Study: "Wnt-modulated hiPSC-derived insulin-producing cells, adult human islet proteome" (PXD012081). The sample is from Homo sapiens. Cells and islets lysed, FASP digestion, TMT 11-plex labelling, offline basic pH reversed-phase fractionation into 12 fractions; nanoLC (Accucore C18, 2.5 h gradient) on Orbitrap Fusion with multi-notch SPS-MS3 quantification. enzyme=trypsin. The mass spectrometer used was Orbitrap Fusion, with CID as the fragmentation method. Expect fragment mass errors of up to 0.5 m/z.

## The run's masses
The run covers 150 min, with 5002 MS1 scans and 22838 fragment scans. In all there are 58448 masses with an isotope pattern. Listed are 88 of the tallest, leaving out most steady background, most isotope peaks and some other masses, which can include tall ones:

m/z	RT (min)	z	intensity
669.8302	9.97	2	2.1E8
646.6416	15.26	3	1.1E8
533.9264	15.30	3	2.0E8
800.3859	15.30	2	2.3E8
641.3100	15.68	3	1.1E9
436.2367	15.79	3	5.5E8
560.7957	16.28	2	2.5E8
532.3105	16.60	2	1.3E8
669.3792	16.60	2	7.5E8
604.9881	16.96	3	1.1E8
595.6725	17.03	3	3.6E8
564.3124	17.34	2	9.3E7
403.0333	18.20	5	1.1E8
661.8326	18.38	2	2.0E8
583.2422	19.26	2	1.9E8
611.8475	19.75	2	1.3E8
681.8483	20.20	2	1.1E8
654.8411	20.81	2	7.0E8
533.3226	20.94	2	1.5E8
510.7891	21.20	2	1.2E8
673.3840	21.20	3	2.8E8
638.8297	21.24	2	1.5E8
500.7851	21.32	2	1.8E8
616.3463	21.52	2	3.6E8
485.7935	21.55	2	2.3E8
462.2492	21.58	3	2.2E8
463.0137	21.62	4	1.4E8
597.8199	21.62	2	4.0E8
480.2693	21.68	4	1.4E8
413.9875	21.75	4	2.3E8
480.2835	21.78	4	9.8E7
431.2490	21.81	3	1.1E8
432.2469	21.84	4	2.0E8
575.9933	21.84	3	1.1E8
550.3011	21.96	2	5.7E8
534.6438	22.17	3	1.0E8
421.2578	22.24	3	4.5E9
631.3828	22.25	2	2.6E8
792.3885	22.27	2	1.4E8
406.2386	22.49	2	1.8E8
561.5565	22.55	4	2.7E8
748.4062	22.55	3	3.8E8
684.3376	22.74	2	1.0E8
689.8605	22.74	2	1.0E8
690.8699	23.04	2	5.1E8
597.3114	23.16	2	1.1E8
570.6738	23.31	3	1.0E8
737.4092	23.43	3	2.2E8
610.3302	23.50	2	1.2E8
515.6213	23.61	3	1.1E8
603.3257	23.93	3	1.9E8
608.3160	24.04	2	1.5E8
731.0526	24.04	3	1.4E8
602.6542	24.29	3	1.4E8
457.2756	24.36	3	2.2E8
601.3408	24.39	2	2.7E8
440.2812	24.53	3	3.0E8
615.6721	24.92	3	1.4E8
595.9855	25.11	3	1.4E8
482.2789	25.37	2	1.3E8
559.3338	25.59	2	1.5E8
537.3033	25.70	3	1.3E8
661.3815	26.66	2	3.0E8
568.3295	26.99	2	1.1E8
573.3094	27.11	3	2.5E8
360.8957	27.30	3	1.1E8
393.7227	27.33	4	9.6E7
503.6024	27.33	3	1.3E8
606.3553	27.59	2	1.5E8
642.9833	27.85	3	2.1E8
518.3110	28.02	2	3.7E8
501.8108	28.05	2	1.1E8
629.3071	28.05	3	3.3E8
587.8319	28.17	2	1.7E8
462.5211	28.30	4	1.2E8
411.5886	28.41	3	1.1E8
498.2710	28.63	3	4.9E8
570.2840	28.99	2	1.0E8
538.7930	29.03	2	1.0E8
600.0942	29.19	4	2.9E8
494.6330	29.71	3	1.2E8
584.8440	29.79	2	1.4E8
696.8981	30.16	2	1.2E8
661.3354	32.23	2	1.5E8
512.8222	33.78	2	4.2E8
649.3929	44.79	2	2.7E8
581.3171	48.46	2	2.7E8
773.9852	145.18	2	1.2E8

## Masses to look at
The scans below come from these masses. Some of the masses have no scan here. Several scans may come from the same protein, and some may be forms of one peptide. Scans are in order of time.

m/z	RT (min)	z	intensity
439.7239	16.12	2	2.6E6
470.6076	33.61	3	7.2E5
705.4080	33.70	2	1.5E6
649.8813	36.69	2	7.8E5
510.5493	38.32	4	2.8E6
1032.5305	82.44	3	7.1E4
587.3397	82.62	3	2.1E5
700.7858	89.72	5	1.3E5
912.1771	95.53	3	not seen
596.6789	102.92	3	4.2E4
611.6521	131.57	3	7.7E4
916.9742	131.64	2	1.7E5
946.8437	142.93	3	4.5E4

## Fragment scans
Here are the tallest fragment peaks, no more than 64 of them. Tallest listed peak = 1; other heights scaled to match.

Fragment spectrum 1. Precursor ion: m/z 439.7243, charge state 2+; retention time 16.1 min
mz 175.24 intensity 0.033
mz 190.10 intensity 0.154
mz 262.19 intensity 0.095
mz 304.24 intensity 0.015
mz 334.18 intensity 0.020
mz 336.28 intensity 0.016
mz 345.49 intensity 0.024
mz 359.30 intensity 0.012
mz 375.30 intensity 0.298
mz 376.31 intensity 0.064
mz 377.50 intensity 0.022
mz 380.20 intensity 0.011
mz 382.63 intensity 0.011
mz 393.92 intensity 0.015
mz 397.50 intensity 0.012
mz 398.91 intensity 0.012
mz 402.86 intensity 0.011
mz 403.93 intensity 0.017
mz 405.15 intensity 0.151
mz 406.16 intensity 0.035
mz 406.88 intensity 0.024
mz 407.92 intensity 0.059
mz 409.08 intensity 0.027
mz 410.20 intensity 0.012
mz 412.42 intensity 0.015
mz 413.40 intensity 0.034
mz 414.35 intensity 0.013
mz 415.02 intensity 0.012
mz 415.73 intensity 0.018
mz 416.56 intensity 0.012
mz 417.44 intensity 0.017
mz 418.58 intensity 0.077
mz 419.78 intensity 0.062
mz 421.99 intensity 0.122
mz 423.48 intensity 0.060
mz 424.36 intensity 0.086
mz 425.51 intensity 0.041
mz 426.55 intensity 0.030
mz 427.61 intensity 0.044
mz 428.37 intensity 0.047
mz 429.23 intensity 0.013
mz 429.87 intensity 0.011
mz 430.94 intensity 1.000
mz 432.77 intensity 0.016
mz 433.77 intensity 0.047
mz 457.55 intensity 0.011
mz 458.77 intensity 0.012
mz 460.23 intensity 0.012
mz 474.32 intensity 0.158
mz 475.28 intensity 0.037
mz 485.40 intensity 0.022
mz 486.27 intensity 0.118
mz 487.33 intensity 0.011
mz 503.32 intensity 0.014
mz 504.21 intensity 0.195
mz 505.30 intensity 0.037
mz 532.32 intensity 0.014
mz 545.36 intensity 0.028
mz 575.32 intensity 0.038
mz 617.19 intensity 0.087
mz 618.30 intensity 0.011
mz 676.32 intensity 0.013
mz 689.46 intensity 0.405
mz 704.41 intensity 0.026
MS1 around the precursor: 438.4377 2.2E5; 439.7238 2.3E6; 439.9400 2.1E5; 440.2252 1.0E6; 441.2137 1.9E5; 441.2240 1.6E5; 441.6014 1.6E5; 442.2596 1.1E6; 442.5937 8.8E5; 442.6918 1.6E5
Peak identities:
y1 +R	175.24
y2 +S	262.19
y3 +L	375.30
y4 +V	474.32
y5 +T	575.32
y6 +N	689.46
b1 +(ac)-M(ox)	190.10
b3 +NT	405.15
b4 +V	504.21
b5 +L	617.19
b6 +S	704.41
b4-H2O	486.27
parent-H2O++	430.94
y3 iso1	376.31
b3 iso1	406.16
y4 iso1	475.28
b4-H2O iso1	487.33
b4 iso1	505.30
b5 iso1	618.30
First choice: (ac)-M(ox)NTVLSR, probability 99%

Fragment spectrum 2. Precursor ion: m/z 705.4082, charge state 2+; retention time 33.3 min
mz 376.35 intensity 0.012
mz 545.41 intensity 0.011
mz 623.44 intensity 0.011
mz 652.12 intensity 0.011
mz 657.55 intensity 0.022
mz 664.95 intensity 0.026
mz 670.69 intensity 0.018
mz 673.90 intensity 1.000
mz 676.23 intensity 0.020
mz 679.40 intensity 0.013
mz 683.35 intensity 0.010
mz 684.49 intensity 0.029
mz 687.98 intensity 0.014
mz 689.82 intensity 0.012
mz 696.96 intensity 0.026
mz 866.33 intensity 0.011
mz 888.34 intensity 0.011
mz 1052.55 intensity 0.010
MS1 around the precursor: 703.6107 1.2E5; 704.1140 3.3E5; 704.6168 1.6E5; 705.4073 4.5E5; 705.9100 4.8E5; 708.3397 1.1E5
Peak identities: no assignments
First choice: (tmt)-ESVTQIM(ox)K(tmt), probability 90%

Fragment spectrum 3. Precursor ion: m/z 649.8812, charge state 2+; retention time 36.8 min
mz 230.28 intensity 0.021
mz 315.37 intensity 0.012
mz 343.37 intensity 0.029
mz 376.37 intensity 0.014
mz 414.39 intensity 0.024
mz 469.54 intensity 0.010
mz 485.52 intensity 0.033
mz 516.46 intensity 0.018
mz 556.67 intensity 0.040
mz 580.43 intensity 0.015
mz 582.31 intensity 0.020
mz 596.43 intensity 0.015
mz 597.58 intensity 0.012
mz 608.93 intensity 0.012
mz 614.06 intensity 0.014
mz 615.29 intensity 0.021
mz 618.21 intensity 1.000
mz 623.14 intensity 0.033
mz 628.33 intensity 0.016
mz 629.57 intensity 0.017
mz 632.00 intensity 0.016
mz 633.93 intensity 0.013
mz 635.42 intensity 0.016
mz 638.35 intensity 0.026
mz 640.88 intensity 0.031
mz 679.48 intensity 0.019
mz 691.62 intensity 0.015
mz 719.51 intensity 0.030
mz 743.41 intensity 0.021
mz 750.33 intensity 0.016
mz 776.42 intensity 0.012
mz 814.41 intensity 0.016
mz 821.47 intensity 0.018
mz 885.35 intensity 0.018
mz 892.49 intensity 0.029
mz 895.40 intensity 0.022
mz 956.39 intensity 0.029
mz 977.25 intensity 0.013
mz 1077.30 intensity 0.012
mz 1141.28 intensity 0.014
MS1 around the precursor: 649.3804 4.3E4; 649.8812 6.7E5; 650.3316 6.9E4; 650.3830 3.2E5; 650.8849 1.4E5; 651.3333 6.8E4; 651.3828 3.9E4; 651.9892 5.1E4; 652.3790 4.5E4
Peak identities:
y4	743.41
y7 +AAA	956.39
b1 +(tmt)-L	343.37
b2 +A	414.39
b3 +A	485.52
b4 +A	556.67
b5 +Y	719.51
parent-H2O++	640.88
First choice: (tmt)-LAAAYGM(ox)K(tmt), probability 90%

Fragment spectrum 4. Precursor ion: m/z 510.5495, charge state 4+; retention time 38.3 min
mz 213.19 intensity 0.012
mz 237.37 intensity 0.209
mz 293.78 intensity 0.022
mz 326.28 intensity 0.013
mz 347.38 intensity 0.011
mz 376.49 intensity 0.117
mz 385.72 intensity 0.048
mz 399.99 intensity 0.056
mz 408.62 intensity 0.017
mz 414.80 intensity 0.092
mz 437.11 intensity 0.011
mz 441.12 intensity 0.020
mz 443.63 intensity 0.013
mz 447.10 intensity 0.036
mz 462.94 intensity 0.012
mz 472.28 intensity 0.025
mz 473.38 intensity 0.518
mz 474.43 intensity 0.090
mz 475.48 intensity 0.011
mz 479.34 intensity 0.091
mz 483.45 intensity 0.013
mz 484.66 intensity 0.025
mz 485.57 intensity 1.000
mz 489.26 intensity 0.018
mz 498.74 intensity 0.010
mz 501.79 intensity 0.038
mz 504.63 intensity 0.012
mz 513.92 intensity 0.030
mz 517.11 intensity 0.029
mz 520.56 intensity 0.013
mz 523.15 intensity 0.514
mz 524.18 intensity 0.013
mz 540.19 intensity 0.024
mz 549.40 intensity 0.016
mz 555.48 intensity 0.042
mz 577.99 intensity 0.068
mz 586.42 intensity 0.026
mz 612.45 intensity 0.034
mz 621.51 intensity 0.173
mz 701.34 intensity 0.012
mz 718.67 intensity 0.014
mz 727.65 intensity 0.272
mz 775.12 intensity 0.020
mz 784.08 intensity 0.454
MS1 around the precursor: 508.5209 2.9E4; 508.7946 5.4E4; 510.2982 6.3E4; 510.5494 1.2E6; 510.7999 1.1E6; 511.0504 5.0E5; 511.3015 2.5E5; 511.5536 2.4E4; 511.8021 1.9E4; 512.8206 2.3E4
Peak identities: no assignments
First choice: unknown

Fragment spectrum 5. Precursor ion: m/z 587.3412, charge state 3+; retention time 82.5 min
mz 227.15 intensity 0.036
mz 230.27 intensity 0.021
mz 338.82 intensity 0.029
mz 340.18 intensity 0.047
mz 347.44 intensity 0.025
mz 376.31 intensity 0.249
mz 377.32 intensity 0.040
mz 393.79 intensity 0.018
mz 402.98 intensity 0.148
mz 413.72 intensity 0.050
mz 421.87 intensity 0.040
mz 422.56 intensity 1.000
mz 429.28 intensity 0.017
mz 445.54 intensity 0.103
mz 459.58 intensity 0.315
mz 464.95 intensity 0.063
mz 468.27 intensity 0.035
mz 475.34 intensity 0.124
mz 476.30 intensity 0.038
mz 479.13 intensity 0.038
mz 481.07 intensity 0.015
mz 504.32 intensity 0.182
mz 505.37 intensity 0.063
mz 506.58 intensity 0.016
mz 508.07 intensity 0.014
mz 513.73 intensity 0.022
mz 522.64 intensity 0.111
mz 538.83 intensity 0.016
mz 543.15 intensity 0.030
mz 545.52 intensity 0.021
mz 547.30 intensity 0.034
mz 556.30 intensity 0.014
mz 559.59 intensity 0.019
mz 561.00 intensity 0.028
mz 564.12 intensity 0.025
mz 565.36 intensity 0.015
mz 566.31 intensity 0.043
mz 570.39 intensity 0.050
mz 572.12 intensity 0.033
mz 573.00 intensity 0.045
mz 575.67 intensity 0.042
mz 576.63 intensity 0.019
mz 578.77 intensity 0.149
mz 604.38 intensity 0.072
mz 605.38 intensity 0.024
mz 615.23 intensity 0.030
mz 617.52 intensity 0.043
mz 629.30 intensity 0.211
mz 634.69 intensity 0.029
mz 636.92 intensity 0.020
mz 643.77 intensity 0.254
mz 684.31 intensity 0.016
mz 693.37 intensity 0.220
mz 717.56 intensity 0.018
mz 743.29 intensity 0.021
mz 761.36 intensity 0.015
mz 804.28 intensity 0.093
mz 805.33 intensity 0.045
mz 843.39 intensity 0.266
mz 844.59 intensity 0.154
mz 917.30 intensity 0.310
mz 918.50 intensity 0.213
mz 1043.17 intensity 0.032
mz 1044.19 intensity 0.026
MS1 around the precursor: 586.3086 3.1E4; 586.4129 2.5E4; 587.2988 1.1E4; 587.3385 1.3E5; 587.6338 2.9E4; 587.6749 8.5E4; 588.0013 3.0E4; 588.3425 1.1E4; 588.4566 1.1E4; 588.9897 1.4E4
Peak identities:
y1 +K(tmt)	376.31
y2 +Q	504.32
y5 +PEI	843.39
y5++	422.56
b3 +(tmt)-AVM(ox)	547.30
b5 +EQ	804.28
b5++	402.98
b6 +I	917.30
b6++	459.58
b9++ +PEI	629.30
y1 iso1	377.32
y2 iso1	505.37
b5 iso1	805.33
First choice: (tmt)-AVM(ox)EQIPEIQK(tmt), probability 40% or (tmt)-PFC(cam)AVLPEIQK(tmt), probability 25% or anything else, probability 35%
The fragments do not clearly separate these candidates.

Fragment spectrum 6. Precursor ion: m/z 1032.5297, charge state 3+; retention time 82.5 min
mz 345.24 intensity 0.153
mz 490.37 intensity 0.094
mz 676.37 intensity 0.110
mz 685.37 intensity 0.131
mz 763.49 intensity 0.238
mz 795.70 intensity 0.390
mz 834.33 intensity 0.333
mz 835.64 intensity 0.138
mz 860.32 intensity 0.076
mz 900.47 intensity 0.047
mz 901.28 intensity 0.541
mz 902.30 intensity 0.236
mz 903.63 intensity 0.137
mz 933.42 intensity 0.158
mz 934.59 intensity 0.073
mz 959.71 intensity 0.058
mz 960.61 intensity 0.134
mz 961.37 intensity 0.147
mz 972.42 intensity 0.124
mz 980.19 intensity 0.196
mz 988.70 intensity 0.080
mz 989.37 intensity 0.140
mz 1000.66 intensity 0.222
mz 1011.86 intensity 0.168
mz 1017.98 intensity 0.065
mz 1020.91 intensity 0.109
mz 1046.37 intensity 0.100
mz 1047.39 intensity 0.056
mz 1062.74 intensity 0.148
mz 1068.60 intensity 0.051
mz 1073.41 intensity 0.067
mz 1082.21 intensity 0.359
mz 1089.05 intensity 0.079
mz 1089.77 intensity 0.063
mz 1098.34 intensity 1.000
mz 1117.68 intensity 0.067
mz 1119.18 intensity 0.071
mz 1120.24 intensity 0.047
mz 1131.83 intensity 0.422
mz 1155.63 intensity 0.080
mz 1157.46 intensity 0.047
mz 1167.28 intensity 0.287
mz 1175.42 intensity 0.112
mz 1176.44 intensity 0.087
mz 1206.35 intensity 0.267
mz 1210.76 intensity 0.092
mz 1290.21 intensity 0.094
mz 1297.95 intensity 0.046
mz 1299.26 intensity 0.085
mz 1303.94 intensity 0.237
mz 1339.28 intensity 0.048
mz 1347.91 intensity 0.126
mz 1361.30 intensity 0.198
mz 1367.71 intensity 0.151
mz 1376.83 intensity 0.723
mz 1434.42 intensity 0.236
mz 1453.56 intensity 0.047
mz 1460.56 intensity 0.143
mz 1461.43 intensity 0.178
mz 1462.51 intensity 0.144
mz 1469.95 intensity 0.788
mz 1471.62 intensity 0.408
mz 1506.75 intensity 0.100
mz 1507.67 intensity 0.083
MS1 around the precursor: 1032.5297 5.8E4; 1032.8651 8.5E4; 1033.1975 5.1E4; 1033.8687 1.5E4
Peak identities:
y2 +NK(tmt)	490.37
y4 +GE	676.37
y6 +AS	834.33
y7 +V	933.42
y8 +L	1046.37
y9 +E	1175.42
y11++ +GK(tmt)	795.70
y13++ +SE	903.63
y14++ +N	960.61
y15++ +G	989.37
y16++ +F	1062.74
y17++ +A	1098.34
y18++ +D	1155.63
y19++ +T	1206.35
y21++ +GE	1299.26
y22++ +P	1347.91
b1 +(tmt)-D	345.24
b5	685.37
b7 +TD	901.28
b8 +A	972.42
b15++	961.37
b17++ +EL	1082.21
b18++ +V	1131.83
b19++ +A	1167.28
b20++ +S	1210.76
b22++ +GE	1303.94
y9-H2O	1157.46
y15-H2O++	980.19
y17-H2O++	1089.05
y21-H2O++	1290.21
b7 iso1	902.30
y7 iso1	934.59
y8 iso1	1047.39
First choice: (tmt)-DGPGETDAFGNSEGK(tmt)ELVASGENK(tmt), probability 99%

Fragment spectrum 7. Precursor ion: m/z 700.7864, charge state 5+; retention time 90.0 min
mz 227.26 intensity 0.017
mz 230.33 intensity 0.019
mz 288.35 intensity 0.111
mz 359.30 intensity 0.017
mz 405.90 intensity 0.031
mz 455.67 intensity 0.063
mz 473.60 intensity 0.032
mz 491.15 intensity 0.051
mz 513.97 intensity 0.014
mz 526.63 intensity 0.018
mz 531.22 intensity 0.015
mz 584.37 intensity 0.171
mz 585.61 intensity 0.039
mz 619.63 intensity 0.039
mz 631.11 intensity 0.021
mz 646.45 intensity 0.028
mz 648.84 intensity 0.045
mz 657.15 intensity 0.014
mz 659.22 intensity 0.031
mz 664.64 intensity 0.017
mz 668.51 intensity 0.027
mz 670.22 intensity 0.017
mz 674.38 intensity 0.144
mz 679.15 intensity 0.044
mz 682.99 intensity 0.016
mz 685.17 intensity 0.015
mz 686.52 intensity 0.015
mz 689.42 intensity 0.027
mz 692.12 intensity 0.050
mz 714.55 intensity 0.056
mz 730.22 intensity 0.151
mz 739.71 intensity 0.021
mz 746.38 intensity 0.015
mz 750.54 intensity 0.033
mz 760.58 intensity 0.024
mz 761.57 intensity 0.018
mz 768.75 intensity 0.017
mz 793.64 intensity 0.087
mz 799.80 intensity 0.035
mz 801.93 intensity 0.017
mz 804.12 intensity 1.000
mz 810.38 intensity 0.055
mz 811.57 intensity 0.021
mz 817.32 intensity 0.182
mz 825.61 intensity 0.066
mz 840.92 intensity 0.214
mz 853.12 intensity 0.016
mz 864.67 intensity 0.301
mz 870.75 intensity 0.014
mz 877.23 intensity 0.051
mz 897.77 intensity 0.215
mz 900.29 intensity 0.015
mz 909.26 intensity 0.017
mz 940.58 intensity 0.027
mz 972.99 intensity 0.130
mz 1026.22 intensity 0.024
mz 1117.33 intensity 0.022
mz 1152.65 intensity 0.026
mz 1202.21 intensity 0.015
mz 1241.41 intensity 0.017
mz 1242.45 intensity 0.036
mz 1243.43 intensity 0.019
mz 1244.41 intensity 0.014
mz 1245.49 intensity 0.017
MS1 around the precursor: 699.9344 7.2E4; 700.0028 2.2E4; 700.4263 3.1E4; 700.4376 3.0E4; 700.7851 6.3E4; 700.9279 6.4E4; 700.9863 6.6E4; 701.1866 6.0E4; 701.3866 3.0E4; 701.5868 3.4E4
Peak identities:
y2 +LR	288.35
y6	646.45
y17+++	793.64
y19+++ +AA	840.92
y20+++ +A	864.67
y21+++ +V	897.77
y23+++ +PE	972.99
b3 +(tmt)-EPQ	584.37
b5 +PE	810.38
y18+++ or y13++	817.32
b5 iso1	811.57
First choice: (tmt)-EPQPEVAAAEEEK(tmt)LHK(tmt)PPADSGVDLR, probability 99%

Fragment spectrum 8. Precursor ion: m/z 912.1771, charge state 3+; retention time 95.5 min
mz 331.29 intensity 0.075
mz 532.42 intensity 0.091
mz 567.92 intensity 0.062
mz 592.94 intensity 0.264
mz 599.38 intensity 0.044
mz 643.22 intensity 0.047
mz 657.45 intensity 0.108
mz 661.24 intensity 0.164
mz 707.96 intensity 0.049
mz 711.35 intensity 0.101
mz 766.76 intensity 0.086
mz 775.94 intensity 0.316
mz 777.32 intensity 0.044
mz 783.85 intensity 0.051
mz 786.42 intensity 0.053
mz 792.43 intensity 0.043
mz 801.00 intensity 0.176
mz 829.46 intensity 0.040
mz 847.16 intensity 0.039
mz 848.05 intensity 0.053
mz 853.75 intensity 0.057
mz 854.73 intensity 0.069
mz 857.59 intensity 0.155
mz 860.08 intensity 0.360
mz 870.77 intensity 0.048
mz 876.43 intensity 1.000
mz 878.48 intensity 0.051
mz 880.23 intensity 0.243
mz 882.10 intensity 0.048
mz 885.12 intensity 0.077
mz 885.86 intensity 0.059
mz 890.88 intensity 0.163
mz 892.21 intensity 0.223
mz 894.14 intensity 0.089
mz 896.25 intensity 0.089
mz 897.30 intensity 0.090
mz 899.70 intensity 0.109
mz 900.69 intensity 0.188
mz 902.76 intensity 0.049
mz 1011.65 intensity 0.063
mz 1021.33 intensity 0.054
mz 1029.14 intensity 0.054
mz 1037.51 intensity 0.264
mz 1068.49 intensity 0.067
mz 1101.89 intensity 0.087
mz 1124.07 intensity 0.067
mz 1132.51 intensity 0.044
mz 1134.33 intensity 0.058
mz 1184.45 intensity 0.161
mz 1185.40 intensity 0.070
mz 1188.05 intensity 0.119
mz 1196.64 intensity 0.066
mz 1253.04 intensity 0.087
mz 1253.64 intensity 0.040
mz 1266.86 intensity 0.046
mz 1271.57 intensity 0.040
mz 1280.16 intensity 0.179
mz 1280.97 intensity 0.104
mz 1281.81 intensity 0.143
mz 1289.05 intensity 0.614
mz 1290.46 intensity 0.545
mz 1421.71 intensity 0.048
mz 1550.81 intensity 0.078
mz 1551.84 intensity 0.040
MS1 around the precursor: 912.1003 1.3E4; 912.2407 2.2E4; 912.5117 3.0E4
Peak identities:
y2 +K(tmt)R	532.42
y3 +E	661.24
y3++	331.29
y5 +AD	847.16
y7 +SS	1021.33
y8 +L	1134.33
y8++	567.92
y11 +TGE	1421.71
y11++	711.35
y12 +E	1550.81
y12++	775.94
y15++ +LK(tmt)D	1068.49
y16++ +Q	1132.51
y17++ +Q	1196.64
b3 +(tmt)-LQQ	599.38
b6 +LK(tmt)D	1184.45
b6++	592.94
b7++ +E	657.45
b8++ +T	707.96
b10++ +GE	801.00
b11++ +L	857.59
b12++ +S	900.69
b15++ +SAD	1037.51
b16++ +E	1101.89
y3-H2O	643.22
y5-H2O	829.46
y12-H2O++	766.76
b17-H2O++	1271.57
b12-H2O++ or b12-NH3++	892.21
y17-NH3++ or y17-H2O++	1188.05
b6 iso1	1185.40
y12 iso1	1551.84
First choice: (tmt)-LQQLK(tmt)DETGELSSADEK(tmt)R, probability 99%

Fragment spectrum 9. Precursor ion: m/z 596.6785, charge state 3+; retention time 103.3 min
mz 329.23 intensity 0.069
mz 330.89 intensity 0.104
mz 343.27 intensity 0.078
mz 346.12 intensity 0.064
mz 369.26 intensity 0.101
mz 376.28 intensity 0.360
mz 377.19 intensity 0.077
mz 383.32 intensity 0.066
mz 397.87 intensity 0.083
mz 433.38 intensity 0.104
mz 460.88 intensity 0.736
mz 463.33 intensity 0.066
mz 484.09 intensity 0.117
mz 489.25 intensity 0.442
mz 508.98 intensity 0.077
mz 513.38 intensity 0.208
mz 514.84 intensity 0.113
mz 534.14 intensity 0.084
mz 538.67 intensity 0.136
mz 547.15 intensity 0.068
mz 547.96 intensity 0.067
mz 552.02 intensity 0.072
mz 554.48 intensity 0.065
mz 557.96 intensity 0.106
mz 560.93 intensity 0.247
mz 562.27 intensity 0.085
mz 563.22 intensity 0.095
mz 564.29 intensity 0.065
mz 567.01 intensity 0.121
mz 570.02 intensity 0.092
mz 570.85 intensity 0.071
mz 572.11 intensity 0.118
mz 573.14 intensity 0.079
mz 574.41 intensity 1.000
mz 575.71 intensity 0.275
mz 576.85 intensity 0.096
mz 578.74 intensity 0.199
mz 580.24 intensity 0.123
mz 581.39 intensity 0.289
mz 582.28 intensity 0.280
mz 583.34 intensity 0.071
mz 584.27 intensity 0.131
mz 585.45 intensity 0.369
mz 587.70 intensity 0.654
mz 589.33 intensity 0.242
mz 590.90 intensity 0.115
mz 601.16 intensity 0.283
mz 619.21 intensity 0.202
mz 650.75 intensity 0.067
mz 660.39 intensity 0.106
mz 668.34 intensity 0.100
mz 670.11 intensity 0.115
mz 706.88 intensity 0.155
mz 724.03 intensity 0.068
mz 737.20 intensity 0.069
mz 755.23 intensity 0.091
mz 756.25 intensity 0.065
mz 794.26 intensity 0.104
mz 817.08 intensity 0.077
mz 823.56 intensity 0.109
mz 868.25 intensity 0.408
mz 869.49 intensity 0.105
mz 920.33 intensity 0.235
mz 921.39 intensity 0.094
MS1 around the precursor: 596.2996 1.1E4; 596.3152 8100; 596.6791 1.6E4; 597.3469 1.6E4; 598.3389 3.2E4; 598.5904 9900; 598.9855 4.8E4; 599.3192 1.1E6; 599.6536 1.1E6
Peak identities:
y1 +K(tmt)	376.28
y2 +H	513.38
y3 +F	660.39
y4 +Y	823.56
y5 +P	920.33
y5++	460.88
y7++ +SL	560.93
b1 +(tmt)-I	343.27
b4 +PNN	668.34
b5 +S	755.23
b6 +L	868.25
b10++	706.88
parent-H2O+++	590.90
y1 iso1	377.19
y5 iso1	921.39
First choice: (tmt)-IPNNSLPYFHK(tmt), probability 99%

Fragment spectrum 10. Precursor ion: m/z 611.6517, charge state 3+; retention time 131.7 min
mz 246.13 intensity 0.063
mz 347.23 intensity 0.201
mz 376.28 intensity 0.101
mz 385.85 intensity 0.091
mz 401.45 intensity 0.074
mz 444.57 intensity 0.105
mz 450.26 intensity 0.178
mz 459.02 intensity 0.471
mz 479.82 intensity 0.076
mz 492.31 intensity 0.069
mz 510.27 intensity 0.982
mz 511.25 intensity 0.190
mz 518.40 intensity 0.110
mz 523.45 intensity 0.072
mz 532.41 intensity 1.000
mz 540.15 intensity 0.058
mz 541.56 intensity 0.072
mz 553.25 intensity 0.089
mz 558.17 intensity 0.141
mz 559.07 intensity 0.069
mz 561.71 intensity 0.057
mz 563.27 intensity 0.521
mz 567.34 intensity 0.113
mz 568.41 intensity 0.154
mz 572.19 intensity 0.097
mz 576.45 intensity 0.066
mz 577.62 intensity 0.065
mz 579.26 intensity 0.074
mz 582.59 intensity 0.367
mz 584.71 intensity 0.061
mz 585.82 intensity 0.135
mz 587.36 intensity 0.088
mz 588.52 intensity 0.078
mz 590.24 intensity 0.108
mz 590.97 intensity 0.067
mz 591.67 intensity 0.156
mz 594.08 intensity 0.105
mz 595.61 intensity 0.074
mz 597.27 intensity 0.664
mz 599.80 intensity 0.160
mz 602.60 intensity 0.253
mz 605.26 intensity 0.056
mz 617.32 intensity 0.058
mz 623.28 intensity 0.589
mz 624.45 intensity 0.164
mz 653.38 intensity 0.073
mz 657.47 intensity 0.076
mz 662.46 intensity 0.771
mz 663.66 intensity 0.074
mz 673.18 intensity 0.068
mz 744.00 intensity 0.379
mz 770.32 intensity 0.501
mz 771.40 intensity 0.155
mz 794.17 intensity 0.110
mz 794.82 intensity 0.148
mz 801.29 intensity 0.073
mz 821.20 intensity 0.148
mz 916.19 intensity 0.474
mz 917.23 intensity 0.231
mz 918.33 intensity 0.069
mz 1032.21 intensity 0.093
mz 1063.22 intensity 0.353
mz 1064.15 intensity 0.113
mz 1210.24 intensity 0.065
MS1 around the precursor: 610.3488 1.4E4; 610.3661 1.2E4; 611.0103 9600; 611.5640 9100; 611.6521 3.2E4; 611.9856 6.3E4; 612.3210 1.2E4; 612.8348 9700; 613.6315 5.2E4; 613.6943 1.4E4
Peak identities:
y2 +AR	246.13
y3 +T	347.23
y4 +Y	510.27
y5 +L	623.28
y6 +F	770.32
y6++	385.85
y8 +DF	1032.21
b3 +(tmt)-TIN	558.17
b4 +D	673.18
b5 +Q	801.29
b6 +D	916.19
b7 +F	1063.22
b7++	532.41
b9++ +FL	662.46
b10++ +Y	744.00
b11++ +T	794.82
y5-H2O	605.26
b3-H2O	540.15
b9-H2O++	653.38
y7++ or b6++	459.02
y4 iso1	511.25
b3 iso1	559.07
y5 iso1	624.45
y6 iso1	771.40
b7 iso1	1064.15
First choice: (tmt)-TINDQDFFLYTAR, probability 99%

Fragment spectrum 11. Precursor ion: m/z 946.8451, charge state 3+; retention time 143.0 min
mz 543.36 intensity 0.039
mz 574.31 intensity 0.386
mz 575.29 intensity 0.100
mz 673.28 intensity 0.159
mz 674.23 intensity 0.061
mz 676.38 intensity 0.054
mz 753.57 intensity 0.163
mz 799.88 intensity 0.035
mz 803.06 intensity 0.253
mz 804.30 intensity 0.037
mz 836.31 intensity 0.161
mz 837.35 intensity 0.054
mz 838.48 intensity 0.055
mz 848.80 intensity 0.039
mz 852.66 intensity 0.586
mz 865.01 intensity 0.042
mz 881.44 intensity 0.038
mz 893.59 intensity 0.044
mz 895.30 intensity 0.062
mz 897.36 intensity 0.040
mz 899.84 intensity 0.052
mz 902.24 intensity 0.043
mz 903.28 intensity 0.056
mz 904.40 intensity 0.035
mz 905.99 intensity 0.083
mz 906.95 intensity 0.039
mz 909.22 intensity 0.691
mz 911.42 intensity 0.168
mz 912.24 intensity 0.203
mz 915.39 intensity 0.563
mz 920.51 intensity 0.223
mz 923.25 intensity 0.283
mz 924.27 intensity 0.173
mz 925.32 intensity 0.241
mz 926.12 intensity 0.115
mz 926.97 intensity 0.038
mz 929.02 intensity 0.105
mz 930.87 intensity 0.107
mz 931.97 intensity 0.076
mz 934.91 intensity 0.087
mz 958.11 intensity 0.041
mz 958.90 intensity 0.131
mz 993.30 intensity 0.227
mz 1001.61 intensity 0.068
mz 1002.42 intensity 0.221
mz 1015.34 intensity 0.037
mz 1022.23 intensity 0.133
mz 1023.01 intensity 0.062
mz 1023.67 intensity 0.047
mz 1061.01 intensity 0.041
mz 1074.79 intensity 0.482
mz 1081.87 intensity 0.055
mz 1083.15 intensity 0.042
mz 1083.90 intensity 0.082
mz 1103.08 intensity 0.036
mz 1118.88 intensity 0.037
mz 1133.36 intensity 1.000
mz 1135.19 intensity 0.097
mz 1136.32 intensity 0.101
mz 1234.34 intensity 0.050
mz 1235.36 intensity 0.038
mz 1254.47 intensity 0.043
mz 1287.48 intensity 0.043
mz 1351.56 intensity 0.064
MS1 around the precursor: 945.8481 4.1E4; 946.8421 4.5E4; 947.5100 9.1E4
Peak identities:
y5	574.31
y6 +V	673.28
y7 +Y	836.31
y8 +S	923.25
y9 +V	1022.23
y18++	912.24
y21++ +PLE	1081.87
b4	676.38
b13++	753.57
b15++ +VV	852.66
b16++ +L	909.22
b17++ +V	958.90
b18++ +S	1002.42
b19++ +Y	1083.90
b20++ +V	1133.36
b19-H2O++	1074.79
b14++ or y15-H2O++	803.06
y5 iso1	575.29
y6 iso1	674.23
y7 iso1	837.35
y8 iso1	924.27
First choice: (tmt)-VHPIPLESGGSSDVVLVSYVPSSQR, probability 90%

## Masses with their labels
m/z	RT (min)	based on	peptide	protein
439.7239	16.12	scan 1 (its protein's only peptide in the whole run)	(ac)-M(ox)NTVLSR	SPCS3 (rests on one peptide)
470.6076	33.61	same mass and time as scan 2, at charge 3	(tmt)-ESVTQIM(ox)K(tmt)	SGPL1
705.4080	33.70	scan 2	(tmt)-ESVTQIM(ox)K(tmt)	SGPL1
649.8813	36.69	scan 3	(tmt)-LAAAYGM(ox)K(tmt)	RAB39B
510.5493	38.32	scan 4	no label	-
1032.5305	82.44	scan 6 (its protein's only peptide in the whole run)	(tmt)-DGPGETDAFGNSEGK(tmt)ELVASGENK(tmt)	GLS (rests on one peptide)
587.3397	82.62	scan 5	(tmt)-AVM(ox)EQIPEIQK(tmt) (only a guess)	XPO5, if the peptide is right
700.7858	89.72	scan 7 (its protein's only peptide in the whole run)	(tmt)-EPQPEVAAAEEEK(tmt)LHK(tmt)PPADSGVDLR	SLC16A3 (rests on one peptide)
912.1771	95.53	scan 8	(tmt)-LQQLK(tmt)DETGELSSADEK(tmt)R	UPF1
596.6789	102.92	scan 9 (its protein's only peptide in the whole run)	(tmt)-IPNNSLPYFHK(tmt)	SPPL2B (rests on one peptide)
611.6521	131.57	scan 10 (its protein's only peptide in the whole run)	(tmt)-TINDQDFFLYTAR	MAP3K4 (rests on one peptide)
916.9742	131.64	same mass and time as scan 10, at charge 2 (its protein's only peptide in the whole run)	(tmt)-TINDQDFFLYTAR	MAP3K4 (rests on one peptide)
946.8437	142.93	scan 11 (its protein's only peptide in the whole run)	(tmt)-VHPIPLESGGSSDVVLVSYVPSSQR	SH2B1 (rests on one peptide)